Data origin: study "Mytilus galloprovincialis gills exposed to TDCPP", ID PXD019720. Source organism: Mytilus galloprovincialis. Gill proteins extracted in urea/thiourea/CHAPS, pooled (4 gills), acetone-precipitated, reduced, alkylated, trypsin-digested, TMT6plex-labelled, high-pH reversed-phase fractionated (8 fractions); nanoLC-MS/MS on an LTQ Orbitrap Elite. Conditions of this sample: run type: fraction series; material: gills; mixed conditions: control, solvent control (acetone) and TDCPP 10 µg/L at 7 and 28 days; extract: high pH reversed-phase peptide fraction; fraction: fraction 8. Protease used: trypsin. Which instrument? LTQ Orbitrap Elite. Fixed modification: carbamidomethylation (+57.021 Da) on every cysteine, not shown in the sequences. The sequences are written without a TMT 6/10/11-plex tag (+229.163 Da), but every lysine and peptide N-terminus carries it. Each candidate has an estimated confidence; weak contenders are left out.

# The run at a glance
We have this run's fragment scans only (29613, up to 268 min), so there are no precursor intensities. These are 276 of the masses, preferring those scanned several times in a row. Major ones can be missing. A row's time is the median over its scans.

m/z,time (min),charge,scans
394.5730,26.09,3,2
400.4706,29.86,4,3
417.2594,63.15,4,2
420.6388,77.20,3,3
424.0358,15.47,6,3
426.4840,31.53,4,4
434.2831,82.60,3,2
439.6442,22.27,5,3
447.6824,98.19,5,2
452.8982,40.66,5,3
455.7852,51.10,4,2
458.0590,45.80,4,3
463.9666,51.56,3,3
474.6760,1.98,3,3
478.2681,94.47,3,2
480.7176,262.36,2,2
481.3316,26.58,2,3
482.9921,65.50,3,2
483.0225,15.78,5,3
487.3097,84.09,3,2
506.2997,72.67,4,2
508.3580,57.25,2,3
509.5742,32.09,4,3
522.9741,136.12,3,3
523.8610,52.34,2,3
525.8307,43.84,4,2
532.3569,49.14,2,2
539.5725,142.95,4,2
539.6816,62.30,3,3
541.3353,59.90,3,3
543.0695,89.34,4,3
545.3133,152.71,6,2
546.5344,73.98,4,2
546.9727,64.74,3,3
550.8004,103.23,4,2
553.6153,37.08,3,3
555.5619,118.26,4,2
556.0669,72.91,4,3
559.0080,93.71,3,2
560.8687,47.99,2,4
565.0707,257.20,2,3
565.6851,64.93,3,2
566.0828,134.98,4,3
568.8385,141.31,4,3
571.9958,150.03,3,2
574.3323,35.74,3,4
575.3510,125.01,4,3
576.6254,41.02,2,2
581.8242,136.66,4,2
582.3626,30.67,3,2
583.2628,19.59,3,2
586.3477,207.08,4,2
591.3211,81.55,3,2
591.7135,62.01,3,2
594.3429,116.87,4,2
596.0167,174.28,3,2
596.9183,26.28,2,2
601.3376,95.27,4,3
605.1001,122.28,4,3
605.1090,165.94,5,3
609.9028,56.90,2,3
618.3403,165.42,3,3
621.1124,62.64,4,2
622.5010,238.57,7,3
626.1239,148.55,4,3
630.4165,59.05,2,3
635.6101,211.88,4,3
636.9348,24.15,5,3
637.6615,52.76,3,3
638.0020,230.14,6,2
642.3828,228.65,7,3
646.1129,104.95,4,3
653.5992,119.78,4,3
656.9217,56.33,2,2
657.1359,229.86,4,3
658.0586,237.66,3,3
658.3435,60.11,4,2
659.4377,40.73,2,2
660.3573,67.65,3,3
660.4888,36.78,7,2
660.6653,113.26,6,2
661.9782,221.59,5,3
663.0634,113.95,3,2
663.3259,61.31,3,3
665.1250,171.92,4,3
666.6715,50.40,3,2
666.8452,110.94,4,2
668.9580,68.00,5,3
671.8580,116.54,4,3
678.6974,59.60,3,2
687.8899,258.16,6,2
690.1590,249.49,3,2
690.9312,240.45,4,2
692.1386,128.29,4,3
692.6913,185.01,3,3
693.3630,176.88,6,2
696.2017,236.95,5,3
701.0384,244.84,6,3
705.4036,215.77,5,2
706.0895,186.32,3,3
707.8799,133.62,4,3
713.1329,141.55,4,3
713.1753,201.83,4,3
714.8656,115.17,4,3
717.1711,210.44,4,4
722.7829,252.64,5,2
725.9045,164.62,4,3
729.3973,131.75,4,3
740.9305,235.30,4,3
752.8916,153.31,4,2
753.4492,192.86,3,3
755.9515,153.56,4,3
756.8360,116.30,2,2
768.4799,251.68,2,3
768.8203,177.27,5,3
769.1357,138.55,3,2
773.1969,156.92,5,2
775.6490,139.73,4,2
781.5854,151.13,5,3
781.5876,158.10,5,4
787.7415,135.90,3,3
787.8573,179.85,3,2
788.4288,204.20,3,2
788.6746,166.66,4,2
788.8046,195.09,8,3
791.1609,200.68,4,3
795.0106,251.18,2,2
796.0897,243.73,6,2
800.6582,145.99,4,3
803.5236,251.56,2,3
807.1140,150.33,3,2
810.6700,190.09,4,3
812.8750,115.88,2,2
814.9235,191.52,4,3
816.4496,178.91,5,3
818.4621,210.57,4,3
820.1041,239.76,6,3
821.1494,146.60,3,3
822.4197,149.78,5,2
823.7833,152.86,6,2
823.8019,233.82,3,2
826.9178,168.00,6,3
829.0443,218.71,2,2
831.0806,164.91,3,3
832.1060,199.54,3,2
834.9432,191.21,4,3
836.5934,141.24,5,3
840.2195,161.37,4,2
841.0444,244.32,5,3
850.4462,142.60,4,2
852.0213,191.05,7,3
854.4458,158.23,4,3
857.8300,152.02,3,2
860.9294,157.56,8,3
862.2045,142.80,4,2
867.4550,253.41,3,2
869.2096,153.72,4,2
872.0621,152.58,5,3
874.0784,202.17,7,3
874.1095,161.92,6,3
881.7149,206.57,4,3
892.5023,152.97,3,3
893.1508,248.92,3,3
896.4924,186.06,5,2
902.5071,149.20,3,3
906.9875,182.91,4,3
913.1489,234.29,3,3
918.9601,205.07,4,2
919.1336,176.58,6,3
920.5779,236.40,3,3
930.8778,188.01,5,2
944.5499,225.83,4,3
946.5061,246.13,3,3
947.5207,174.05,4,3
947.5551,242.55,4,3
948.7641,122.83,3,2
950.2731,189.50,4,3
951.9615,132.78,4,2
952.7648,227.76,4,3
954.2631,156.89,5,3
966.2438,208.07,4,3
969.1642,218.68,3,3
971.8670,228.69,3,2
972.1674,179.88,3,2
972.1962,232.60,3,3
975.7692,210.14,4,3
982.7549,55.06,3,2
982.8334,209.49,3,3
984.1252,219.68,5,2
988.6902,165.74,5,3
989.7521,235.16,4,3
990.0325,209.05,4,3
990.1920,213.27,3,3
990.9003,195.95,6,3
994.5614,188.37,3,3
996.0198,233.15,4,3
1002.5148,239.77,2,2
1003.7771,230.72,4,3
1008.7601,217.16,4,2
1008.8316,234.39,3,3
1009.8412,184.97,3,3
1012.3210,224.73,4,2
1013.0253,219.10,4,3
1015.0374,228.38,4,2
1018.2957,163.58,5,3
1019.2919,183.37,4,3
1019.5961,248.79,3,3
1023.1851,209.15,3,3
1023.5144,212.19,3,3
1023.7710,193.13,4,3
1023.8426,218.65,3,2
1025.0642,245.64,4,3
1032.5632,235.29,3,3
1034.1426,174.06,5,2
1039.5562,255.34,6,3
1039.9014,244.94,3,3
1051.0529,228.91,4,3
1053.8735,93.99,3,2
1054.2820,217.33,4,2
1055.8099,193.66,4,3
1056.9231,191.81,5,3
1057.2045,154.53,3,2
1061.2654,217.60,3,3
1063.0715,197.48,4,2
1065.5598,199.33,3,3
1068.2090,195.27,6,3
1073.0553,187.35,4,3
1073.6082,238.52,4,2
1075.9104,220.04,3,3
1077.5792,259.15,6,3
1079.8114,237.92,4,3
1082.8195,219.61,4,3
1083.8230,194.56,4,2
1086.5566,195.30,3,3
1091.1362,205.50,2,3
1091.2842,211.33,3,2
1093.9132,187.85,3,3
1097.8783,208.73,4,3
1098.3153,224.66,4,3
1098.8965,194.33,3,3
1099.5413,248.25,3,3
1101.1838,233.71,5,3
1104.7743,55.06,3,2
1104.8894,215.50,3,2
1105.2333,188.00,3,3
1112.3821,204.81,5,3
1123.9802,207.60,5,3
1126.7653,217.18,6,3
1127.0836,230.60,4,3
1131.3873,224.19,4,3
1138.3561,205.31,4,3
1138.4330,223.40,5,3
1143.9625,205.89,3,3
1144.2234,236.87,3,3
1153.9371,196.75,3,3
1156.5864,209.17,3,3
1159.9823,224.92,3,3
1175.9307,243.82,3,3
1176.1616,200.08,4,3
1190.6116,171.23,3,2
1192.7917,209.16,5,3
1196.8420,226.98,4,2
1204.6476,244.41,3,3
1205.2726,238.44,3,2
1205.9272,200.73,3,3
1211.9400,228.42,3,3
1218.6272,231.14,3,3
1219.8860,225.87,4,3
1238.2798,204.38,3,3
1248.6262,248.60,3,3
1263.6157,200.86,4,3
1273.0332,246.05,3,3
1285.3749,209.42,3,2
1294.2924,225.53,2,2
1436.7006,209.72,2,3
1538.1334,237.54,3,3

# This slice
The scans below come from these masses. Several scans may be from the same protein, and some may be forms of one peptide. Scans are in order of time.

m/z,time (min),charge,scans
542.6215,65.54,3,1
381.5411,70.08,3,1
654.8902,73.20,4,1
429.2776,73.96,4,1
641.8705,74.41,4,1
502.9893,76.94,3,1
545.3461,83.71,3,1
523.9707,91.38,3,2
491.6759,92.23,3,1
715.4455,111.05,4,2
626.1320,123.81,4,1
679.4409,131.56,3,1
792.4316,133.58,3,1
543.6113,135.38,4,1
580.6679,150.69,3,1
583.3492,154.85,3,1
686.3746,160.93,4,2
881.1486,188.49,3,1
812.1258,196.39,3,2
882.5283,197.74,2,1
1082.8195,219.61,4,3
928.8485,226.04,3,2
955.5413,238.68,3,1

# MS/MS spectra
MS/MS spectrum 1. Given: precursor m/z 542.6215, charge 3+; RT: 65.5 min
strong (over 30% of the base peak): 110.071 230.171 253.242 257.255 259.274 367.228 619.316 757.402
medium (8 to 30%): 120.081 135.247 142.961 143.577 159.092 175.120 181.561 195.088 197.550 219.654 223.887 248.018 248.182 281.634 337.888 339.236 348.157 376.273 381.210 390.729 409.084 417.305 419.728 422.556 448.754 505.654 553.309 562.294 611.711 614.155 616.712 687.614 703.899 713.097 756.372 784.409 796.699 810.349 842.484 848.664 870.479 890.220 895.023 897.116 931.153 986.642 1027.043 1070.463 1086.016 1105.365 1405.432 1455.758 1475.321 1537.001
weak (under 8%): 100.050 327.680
Potential peptides:
* HWFGLHGQTTGR | 99%
Source protein: small monomeric GTPase (MGAL_10B067211, A0A8B6CI86)
Matched peaks:
175.120	y1
562.294	y5
619.316	y6
756.372	y7
367.228	b1
553.309	b2
757.402	b4
870.479	b5
339.236	a1
842.484	a5
110.071	H immonium
120.081	F immonium
159.092	W immonium
230.171	intact tag

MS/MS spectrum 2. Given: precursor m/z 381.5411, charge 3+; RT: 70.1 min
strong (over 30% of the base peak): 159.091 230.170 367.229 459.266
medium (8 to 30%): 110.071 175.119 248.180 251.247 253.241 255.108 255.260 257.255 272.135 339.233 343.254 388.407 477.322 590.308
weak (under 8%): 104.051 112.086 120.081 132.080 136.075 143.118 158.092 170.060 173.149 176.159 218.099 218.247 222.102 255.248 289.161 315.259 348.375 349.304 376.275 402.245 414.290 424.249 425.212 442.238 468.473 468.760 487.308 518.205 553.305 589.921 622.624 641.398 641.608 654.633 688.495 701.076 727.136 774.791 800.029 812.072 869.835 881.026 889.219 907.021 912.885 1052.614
Potential peptides:
* HWMGLNR | 99%
Source protein: Microtubule-associated protein 1 (MGAL_10B001951, A0A8B6FCP0)
Matched peaks:
175.119	y1
289.161	y2
402.245	y3
459.266	y4
590.308	y5
367.229	b1
553.305	b2
158.092	y1-NH3
272.135	y2-NH3
442.238	y4-NH3
339.233	a1
104.051	M immonium
110.071	H immonium
112.086	R-NH3 immonium
159.091	W immonium
230.170	intact tag

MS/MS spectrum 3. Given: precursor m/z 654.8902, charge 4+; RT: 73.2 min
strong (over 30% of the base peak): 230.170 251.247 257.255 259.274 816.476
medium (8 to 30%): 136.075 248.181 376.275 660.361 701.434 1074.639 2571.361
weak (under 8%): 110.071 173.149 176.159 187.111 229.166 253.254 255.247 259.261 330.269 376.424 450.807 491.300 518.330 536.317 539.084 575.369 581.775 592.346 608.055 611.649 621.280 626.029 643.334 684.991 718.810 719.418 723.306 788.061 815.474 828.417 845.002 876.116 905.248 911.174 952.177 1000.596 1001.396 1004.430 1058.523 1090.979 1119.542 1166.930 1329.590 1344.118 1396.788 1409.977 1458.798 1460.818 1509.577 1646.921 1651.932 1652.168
Potential peptides:
* GQNNKPQFAKPGSAQK | 90%
Source protein: Myosin XVIII (MGAL_10B019248, A0A8B6FHP7)
Matched peaks:
376.275	y1
575.369	y3
719.418	y5
816.476	y6
643.334	b4
1000.596	b5
230.170	intact tag

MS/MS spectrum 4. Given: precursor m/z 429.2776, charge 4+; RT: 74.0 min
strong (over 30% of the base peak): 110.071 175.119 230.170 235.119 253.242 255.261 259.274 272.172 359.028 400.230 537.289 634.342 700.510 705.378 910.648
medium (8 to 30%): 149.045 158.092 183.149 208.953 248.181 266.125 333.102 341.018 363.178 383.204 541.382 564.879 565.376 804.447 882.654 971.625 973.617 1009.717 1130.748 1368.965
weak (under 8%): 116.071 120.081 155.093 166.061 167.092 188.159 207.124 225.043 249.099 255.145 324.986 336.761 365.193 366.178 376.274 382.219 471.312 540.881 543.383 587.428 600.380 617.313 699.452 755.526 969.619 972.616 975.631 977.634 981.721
Potential peptides:
* KLPIVAPHQPR | 99%
Source protein: Lipase maturation factor (MGAL_10B069507, A0A8B6HSL3)
Matched peaks:
175.119	y1
272.172	y2
400.230	y3
537.289	y4
634.342	y5
705.378	y6
804.447	y7
587.428	b1
700.510	b2
910.648	b4
1009.717	b5
540.881	b6²⁺
158.092	y1-NH3
255.145	y2-NH3
382.219	y3-H2O
383.204	y3-NH3
617.313	y5-NH3
882.654	a4
981.721	a5
207.124	internal PH-CO
235.119	internal PH
266.125	internal HQ
363.178	internal PHQ
110.071	H immonium
230.170	intact tag

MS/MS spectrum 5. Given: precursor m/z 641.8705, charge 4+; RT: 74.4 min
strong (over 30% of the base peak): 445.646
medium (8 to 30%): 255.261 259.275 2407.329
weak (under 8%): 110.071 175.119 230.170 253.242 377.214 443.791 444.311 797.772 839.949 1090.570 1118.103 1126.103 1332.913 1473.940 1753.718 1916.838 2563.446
Potential peptides:
* AKLDTSSNGPSSKLNTTR | 60%
* anything else | 40%
Source protein: Microtubule-associated protein 1 (MGAL_10B001951, A0A8B6FCP0), if the peptide is right
Matched peaks:
175.119	y1
377.214	y3
839.949	y14²⁺
443.791	b4²⁺
230.170	intact tag

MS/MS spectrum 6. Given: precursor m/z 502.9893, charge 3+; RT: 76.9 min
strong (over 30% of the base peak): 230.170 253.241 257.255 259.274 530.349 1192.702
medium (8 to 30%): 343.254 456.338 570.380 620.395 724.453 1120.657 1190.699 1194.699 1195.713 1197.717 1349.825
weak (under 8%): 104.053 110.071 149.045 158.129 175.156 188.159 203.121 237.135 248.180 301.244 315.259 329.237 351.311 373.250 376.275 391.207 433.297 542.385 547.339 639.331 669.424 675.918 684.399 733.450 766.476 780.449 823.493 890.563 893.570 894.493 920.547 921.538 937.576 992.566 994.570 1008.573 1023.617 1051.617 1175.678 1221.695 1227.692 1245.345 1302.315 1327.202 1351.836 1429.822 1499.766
Potential peptides:
* LINPGPRPGK | 99%
Source protein: Uncharacterized protein (MGAL_10B041226, A0A8B6HMV5)
Matched peaks:
376.275	y1
433.297	y2
530.349	y3
937.576	y7
1051.617	y8
343.254	b1
456.338	b2
570.380	b3
724.453	b5
669.424	y4-NH3
766.476	y5-NH3
823.493	y6-NH3
920.547	y7-NH3
315.259	a1
542.385	a3
230.170	intact tag

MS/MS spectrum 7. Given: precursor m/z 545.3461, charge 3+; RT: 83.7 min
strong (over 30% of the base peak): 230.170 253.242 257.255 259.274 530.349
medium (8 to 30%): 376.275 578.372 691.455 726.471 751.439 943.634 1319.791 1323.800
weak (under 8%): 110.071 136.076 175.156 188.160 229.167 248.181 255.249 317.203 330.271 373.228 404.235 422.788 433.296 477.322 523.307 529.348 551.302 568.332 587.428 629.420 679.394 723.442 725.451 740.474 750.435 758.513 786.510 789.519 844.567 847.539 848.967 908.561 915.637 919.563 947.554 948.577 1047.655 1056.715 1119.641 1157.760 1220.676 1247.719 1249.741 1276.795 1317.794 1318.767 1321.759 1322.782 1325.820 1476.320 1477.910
Potential peptides:
* SSFKPVPGK | 90%
Source protein: Poly [ADP-ribose] polymerase (MGAL_10B072802, A0A8B6CNC1)
Matched peaks:
376.275	y1
433.296	y2
530.349	y3
629.420	y4
726.471	y5
317.203	b1
404.235	b2
551.302	b3
908.561	b4
523.307	a3
230.170	intact tag
Probable second peptide in the scan: KVTGVITTK [z=3] - y2 477.322, y3 578.372, y4 691.455, b4 844.567, y6 847.539, b5 943.634, y8 1047.655, b6 1056.715, b7 1157.760

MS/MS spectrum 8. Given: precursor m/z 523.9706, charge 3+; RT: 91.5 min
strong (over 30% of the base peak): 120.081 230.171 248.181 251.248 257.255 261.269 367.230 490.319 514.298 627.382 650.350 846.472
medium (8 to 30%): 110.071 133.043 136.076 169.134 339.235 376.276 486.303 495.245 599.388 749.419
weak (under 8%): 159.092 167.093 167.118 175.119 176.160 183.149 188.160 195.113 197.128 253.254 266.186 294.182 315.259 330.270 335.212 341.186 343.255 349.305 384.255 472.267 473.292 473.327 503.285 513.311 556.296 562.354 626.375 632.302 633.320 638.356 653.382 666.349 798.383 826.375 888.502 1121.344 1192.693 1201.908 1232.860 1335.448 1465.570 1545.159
Potential peptides:
* HFLPPVCNK | 99%
Source protein: 3-hydroxyanthranilate 3,4-dioxygenase (MGAL_10B064668, A0A8B6H4A0)
Matched peaks:
376.276	y1
490.319	y2
650.350	y3
749.419	y4
846.472	y5
472.267	y6²⁺
367.230	b1
514.298	b2
627.382	b3
473.292	y2-NH3
633.320	y3-NH3
339.235	a1
486.303	a2
599.388	a3
167.118	internal PP-CO
169.134	internal PV-CO
195.113	internal PP
197.128	internal PV
294.182	internal PPV
110.071	H immonium
120.081	F immonium
133.043	C(cam) immonium
230.171	intact tag

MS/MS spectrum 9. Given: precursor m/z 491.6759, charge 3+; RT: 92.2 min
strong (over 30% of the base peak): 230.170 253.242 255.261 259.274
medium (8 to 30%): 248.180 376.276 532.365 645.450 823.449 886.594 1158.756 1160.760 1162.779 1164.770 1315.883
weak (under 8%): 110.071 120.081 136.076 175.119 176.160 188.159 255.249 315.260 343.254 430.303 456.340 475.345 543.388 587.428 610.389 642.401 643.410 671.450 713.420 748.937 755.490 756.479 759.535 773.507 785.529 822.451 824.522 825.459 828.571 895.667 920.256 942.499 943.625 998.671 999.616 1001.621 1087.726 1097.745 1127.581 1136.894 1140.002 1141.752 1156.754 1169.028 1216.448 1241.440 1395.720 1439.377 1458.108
Potential peptides:
* KLQIGVK | 99%
Source protein: peptidylprolyl isomerase (AM593_10491, A0A3R5TR15)
Matched peaks:
376.276	y1
475.345	y2
532.365	y3
645.450	y4
773.507	y5
886.594	y6
587.428	b1
828.571	b3
998.671	b5
1097.745	b6
756.479	y5-NH3
230.170	intact tag

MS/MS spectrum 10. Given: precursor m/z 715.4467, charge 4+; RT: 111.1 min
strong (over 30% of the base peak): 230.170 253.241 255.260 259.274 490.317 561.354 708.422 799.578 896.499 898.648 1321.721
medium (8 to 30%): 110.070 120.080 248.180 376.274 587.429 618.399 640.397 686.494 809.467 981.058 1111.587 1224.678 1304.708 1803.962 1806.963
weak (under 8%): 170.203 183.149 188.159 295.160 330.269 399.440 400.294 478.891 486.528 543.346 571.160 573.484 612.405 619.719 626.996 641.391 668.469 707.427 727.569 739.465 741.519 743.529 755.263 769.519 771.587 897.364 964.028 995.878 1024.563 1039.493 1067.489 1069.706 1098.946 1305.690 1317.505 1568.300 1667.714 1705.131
Potential peptides:
* KVIVPQGKPISQSTFANK | 99%
Source protein: Poly [ADP-ribose] polymerase (MGAL_10B072802, A0A8B6CNC1)
Matched peaks:
376.274	y1
490.317	y2
561.354	y3
708.422	y4
809.467	y5
896.499	y6
1024.563	y7
1111.587	y8
1224.678	y9
1321.721	y10
981.058	y14²⁺
587.429	b1
686.494	b2
799.578	b3
400.294	b3²⁺
898.648	b4
769.519	b8²⁺
612.405	b11³⁺
543.346	y3-H2O
1304.708	y10-NH3
771.587	a3
640.397	internal PQGK
120.080	F immonium
230.170	intact tag

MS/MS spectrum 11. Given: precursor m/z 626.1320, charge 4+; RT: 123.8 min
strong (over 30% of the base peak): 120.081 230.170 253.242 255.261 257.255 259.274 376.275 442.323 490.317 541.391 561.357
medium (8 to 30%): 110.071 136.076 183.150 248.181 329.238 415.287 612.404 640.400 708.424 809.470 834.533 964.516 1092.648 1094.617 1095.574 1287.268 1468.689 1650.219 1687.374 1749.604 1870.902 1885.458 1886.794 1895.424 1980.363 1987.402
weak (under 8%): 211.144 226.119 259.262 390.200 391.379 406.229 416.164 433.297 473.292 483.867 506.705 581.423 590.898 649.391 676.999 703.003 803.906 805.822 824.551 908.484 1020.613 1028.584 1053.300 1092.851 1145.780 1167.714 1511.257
Against scan 10, the neutral mass is about 357.26 Da lighter. Recurring here: that scan's y1, y2, y3, y4 and y5. Moved by the same mass, divided by the ion's charge: that scan's b2 to 329.238 (b1 here), b3 to 442.323 (b2 here), b4 to 541.391 (b3 here), b8²⁺ to 590.898 (b7²⁺ here).
Potential peptides:
* VIVPQGKPISQSTFANK | 99%
Source protein: Poly [ADP-ribose] polymerase (MGAL_10B072802, A0A8B6CNC1)
Matched peaks:
376.275	y1
490.317	y2
561.357	y3
708.424	y4
809.470	y5
329.238	b1
442.323	b2
541.391	b3
590.898	b7²⁺
473.292	y2-NH3
640.400	internal PQGK
120.081	F immonium
230.170	intact tag

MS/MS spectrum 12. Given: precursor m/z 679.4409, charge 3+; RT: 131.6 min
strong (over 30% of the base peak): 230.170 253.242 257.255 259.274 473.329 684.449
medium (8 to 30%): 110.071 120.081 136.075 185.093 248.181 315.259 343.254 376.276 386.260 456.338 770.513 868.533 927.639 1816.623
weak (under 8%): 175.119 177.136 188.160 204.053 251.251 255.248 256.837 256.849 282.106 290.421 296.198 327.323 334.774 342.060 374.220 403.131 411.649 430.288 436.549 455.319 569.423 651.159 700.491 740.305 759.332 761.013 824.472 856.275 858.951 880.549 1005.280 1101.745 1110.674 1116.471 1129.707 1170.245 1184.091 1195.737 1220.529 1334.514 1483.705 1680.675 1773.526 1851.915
Potential peptides:
* IILDPSLQPKPK | 99%
Source protein: Uncharacterized protein (MGAL_10B001926, A0A8B6BMU8)
Matched peaks:
376.276	y1
473.329	y2
927.639	y4
343.254	b1
456.338	b2
569.423	b3
684.449	b4
868.533	b6
455.319	y2-H2O
315.259	a1
880.549	internal PSLQPK
230.170	intact tag

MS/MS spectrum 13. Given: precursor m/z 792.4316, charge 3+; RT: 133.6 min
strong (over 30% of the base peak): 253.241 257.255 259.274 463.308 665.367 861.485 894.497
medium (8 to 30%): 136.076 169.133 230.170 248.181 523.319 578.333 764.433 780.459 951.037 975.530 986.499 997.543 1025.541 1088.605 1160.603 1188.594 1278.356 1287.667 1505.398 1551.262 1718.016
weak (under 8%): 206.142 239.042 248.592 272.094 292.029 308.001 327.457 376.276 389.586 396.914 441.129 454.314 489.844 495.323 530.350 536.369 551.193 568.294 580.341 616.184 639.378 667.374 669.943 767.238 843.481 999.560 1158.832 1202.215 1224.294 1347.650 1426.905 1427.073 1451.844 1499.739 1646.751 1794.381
Potential peptides:
* VGHGSLNMYVLNPVSDSK | 99%
Source protein: Microtubule-associated protein 1 (MGAL_10B001951, A0A8B6FCP0)
Matched peaks:
376.276	y1
463.308	y2
578.333	y3
665.367	y4
764.433	y5
861.485	y6
975.530	y7
1088.605	y8
523.319	b3
580.341	b4
667.374	b5
780.459	b6
894.497	b7
1025.541	b8
1188.594	b9
1287.667	b10
843.481	y6-H2O
986.499	y16-H2O²⁺
495.323	a3
639.378	a5
997.543	a8
1160.603	a9
136.076	Y immonium
230.170	intact tag

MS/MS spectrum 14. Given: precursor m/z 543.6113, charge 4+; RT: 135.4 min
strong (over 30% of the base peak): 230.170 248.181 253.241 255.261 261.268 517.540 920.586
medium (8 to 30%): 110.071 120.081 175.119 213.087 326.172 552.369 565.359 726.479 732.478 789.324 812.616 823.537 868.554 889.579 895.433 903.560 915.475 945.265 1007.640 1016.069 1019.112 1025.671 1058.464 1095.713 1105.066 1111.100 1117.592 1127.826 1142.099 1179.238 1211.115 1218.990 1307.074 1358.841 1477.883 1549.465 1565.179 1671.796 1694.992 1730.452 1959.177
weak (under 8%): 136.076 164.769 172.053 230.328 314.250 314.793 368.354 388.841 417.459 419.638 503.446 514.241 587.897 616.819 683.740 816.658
Potential peptides:
* LKLPDIIPPKPPR | 99%
Source protein: Myosin XVIII (MGAL_10B019248, A0A8B6FHP7)
Matched peaks:
175.119	y1
726.479	y4
823.537	y5
920.586	y6
1358.841	y10
1025.671	b5
903.560	y6-NH3
565.359	y8-NH3²⁺
230.170	intact tag

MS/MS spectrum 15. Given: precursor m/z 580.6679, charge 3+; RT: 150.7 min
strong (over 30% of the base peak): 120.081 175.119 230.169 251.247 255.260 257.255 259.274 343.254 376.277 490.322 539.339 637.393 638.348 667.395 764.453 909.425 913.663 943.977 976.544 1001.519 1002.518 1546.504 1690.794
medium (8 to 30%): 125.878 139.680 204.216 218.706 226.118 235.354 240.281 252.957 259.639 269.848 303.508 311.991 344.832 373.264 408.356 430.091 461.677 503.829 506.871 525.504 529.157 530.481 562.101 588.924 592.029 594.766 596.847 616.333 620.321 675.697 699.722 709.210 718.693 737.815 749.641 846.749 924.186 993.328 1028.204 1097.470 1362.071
Potential peptides:
* IFFPGNAPQYK | 99%
Source protein: Microtubule-associated protein 1 (MGAL_10B001951, A0A8B6FCP0)
Matched peaks:
376.277	y1
539.339	y2
667.395	y3
764.453	y4
343.254	b1
490.322	b2
637.393	b3
976.544	b7
120.081	F immonium
230.169	intact tag

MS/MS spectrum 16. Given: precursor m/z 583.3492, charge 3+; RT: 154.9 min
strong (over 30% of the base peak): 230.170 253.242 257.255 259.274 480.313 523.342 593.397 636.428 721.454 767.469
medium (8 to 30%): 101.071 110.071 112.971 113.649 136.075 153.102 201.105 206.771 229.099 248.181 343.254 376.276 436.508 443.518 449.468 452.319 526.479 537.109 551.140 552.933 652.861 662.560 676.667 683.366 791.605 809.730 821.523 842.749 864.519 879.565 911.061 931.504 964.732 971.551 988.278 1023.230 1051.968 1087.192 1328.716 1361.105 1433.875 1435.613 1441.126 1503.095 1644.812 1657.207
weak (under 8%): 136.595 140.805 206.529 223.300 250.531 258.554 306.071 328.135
Potential peptides:
* LHIQYPMLFK | 99%
Source protein: Ubiquitin fusion degradation protein 1 (MGAL_10B074245, A0A8B6GXN4)
Matched peaks:
376.276	y1
523.342	y2
636.428	y3
767.469	y4
864.519	y5
343.254	b1
480.313	b2
593.397	b3
721.454	b4
452.319	a2
101.071	Q immonium
110.071	H immonium
136.075	Y immonium
230.170	intact tag

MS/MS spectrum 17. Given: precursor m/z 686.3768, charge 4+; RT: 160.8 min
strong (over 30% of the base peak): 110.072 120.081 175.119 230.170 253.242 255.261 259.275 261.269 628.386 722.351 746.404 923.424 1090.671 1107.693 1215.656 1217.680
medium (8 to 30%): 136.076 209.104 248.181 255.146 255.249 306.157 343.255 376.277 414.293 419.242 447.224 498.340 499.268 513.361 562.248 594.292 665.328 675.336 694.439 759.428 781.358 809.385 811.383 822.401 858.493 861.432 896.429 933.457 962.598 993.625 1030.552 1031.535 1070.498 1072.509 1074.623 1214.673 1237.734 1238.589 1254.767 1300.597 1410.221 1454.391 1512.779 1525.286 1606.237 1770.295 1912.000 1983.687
Potential peptides:
* CGFAGSNFPAHIFPSLVGRPIIR | 99%
Source protein: Actin-related protein 2 (MGAL_10B061565, A0A8B6EGI0)
Matched peaks:
175.119	y1
498.340	y4
1107.693	y10
1254.767	y11
447.224	b2
594.292	b3
665.328	b4
722.351	b5
809.385	b6
923.424	b7
1070.498	b8
1238.589	b10
694.439	y6-NH3
993.625	y9-NH3
1090.671	y10-NH3
1237.734	y11-NH3
306.157	internal PAH
419.242	internal PAHI
110.072	H immonium
120.081	F immonium
230.170	intact tag
Probable second peptide in the scan: GDCLFIPYQWYHQVYSHSGR [z=4] - b3 562.248, b4 675.336, b5 822.401, y8 933.457

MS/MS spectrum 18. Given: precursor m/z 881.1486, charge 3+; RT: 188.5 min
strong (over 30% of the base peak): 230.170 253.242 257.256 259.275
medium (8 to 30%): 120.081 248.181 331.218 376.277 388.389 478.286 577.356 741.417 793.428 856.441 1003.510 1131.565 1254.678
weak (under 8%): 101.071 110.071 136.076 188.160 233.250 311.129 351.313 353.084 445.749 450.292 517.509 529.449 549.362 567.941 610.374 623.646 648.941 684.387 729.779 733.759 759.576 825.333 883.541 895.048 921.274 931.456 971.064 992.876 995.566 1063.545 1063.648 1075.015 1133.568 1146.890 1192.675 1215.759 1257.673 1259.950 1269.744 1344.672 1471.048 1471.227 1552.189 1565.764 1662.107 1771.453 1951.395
Potential peptides:
* TFVTDKFNVQFDMFSK | 99%
Source protein: Glutathione peroxidase (I6SBG2)
Matched peaks:
376.277	y1
610.374	y3
741.417	y4
856.441	y5
1003.510	y6
1131.565	y7
1344.672	y9
331.218	b1
478.286	b2
577.356	b3
793.428	b5
1133.568	b15²⁺
450.292	a2
549.362	a3
101.071	Q immonium
120.081	F immonium
230.170	intact tag

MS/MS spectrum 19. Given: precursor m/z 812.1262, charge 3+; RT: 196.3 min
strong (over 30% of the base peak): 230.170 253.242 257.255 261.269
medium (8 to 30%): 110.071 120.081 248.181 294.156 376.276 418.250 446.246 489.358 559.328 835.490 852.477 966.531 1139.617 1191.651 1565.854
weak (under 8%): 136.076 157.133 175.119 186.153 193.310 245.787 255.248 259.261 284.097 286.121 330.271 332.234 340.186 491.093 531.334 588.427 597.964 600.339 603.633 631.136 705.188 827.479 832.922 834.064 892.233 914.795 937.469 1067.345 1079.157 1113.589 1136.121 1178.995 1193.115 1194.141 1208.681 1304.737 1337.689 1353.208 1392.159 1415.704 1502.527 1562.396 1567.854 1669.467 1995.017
Potential peptides:
* SELPGRPLELFMCSVLK | 99%
Source protein: small monomeric GTPase (MGAL_10B067211, A0A8B6CI86)
Matched peaks:
376.276	y1
489.358	y2
588.427	y3
835.490	y5
418.250	y5²⁺
966.531	y6
1113.589	y7
1565.854	y11
446.246	b2
559.328	b3
1208.681	b9
852.477	b6-NH3
1191.651	b9-NH3
1304.737	b10-NH3
531.334	a3
340.186	internal ELP
600.339	internal PLELF
120.081	F immonium
230.170	intact tag

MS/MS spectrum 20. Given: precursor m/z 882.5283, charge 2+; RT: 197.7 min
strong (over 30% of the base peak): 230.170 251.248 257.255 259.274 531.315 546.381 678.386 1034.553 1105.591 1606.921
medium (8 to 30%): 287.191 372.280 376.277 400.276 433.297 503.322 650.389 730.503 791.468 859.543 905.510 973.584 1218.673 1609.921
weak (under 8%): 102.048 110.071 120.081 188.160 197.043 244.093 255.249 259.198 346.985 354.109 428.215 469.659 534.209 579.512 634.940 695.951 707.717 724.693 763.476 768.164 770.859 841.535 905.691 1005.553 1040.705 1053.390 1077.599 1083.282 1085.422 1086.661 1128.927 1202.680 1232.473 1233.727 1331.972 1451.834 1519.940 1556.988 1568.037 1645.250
Potential peptides:
* GIMFLNEAILGK | 99%
Source protein: Poly [ADP-ribose] polymerase (MGAL_10B072802, A0A8B6CNC1)
Matched peaks:
376.277	y1
433.297	y2
546.381	y3
730.503	y5
859.543	y6
973.584	y7
1086.661	y8
287.191	b1
400.276	b2
531.315	b3
678.386	b4
791.468	b5
905.510	b6
1034.553	b7
1105.591	b8
1218.673	b9
841.535	y6-H2O
259.198	a1
372.280	a2
503.322	a3
650.389	a4
763.476	a5
1077.599	a8
244.093	internal NE
428.215	internal LNEA
120.081	F immonium
230.170	intact tag

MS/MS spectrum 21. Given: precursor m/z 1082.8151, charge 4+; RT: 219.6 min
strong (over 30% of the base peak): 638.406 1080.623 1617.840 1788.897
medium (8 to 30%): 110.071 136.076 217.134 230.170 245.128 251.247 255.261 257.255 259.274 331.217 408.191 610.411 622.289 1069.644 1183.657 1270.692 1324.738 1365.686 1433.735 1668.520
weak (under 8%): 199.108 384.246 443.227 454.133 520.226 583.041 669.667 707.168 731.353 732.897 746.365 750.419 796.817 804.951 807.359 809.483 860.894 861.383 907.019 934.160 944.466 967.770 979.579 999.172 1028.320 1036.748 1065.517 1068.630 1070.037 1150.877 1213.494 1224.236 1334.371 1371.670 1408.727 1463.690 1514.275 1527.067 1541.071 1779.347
Potential peptides:
* TPPLPPFTPFYVDLTYIPNHGNPSYSDIEFFKR | 90%
Source protein: Microtubule-associated protein 1 (MGAL_10B001951, A0A8B6FCP0)
Matched peaks:
1068.630	y6
1183.657	y7
1270.692	y8
1433.735	y9
1617.840	y11
1788.897	y13
1371.670	y21²⁺
331.217	b1
638.406	b4
979.579	b7
1080.623	b8
1324.738	b10
809.483	y4-NH3
610.411	a4
199.108	internal TP
217.134	internal PF-CO
245.128	internal PF
408.191	internal PFY
443.227	internal PPFT
520.226	internal PNHGN
110.071	H immonium
136.076	Y immonium
230.170	intact tag

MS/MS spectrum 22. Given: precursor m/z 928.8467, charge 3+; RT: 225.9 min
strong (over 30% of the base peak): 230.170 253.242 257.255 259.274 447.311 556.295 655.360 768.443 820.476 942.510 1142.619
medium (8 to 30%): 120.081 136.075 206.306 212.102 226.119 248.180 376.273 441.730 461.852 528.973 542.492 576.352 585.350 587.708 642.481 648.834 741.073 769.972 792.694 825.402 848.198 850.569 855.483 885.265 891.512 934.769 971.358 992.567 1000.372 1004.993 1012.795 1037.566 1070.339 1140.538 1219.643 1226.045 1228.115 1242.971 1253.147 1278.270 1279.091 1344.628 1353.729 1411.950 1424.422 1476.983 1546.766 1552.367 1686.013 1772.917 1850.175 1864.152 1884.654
Potential peptides:
* YYVLSSLSPNPQTLTALMEAK | 99%
Source protein: Microtubule-associated protein 1 (MGAL_10B001951, A0A8B6FCP0)
Matched peaks:
376.273	y1
447.311	y2
576.352	y3
820.476	y5
891.512	y6
992.567	y7
556.295	b2
655.360	b3
768.443	b4
855.483	b5
942.510	b6
1142.619	b8
1353.729	b10
136.075	Y immonium
230.170	intact tag

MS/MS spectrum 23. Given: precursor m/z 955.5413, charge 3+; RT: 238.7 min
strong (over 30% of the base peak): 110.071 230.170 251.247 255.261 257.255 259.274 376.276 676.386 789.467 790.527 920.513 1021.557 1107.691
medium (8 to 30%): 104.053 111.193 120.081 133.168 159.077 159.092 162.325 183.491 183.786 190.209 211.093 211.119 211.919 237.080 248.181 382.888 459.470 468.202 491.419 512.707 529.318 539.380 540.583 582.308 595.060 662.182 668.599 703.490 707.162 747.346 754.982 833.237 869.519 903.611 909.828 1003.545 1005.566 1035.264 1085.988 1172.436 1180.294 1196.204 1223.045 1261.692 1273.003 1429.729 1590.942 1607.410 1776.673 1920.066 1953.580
Potential peptides:
* IDAFLMTHLGTDNVFGISTLLK | 99%
Source protein: Microtubule-associated protein 1 (MGAL_10B001951, A0A8B6FCP0)
Matched peaks:
376.276	y1
703.490	y4
790.527	y5
903.611	y6
1107.691	y8
1261.692	y21²⁺
529.318	b3
676.386	b4
789.467	b5
920.513	b6
1021.557	b7
1003.545	b7-H2O
159.077	internal GT
104.053	M immonium
110.071	H immonium
120.081	F immonium
230.170	intact tag

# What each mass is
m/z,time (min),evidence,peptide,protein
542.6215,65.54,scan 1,HWFGLHGQTTGR,small monomeric GTPase (A0A8B6CI86)
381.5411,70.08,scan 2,HWMGLNR,Microtubule-associated protein 1 (A0A8B6FCP0)
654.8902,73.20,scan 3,GQNNKPQFAKPGSAQK,Myosin XVIII (A0A8B6FHP7)
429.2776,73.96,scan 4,KLPIVAPHQPR,Lipase maturation factor (A0A8B6HSL3)
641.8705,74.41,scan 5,AKLDTSSNGPSSKLNTTR (uncertain),"Microtubule-associated protein 1 (A0A8B6FCP0), if the peptide is right"
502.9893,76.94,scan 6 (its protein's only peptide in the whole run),LINPGPRPGK,Uncharacterized protein (A0A8B6HMV5) (rests on one peptide)
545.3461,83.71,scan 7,SSFKPVPGK,Poly [ADP-ribose] polymerase (A0A8B6CNC1)
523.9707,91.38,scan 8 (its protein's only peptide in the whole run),HFLPPVCNK,"3-hydroxyanthranilate 3,4-dioxygenase (A0A8B6H4A0) (rests on one peptide)"
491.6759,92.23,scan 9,KLQIGVK,peptidylprolyl isomerase (A0A3R5TR15)
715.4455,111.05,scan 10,KVIVPQGKPISQSTFANK,Poly [ADP-ribose] polymerase (A0A8B6CNC1)
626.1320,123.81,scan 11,VIVPQGKPISQSTFANK,Poly [ADP-ribose] polymerase (A0A8B6CNC1)
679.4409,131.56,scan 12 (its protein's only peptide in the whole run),IILDPSLQPKPK,Uncharacterized protein (A0A8B6BMU8) (rests on one peptide)
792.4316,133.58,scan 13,VGHGSLNMYVLNPVSDSK,Microtubule-associated protein 1 (A0A8B6FCP0)
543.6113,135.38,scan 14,LKLPDIIPPKPPR,Myosin XVIII (A0A8B6FHP7)
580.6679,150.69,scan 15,IFFPGNAPQYK,Microtubule-associated protein 1 (A0A8B6FCP0)
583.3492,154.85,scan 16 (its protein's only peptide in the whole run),LHIQYPMLFK,Ubiquitin fusion degradation protein 1 (A0A8B6GXN4) (rests on one peptide)
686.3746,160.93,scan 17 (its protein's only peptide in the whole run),CGFAGSNFPAHIFPSLVGRPIIR,Actin-related protein 2 (A0A8B6EGI0) (rests on one peptide)
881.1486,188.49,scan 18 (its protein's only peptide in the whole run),TFVTDKFNVQFDMFSK,Glutathione peroxidase (I6SBG2) (rests on one peptide)
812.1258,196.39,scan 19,SELPGRPLELFMCSVLK,small monomeric GTPase (A0A8B6CI86)
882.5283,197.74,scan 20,GIMFLNEAILGK,Poly [ADP-ribose] polymerase (A0A8B6CNC1)
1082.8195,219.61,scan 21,TPPLPPFTPFYVDLTYIPNHGNPSYSDIEFFKR,Microtubule-associated protein 1 (A0A8B6FCP0)
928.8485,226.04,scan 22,YYVLSSLSPNPQTLTALMEAK,Microtubule-associated protein 1 (A0A8B6FCP0)
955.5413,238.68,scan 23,IDAFLMTHLGTDNVFGISTLLK,Microtubule-associated protein 1 (A0A8B6FCP0)

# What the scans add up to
- Scans 1 and 19: 2 peptides of small monomeric GTPase (MGAL_10B067211, A0A8B6CI86). These scans cover residues 167-178 and 184-200 of its 216 residues.
- Scans 2, 13, 15, 21, 22 and 23: 6 peptides of Microtubule-associated protein 1 (MGAL_10B001951, A0A8B6FCP0). These scans cover residues 287-308, 389-406, 454-464, 1408-1440, 1445-1465 and 1488-1494 of its 1529 residues. Scan 5 may belong here too.
- Scans 3 and 14: 2 peptides of Myosin XVIII (MGAL_10B019248, A0A8B6FHP7). These scans cover residues 204-216 and 696-711 of its 1789 residues.
- Scans 7, 10, 11 and 20: 4 peptides of Poly [ADP-ribose] polymerase (MGAL_10B072802, A0A8B6CNC1). These scans cover residues 140-148, 431-442 and 485-502 of its 528 residues.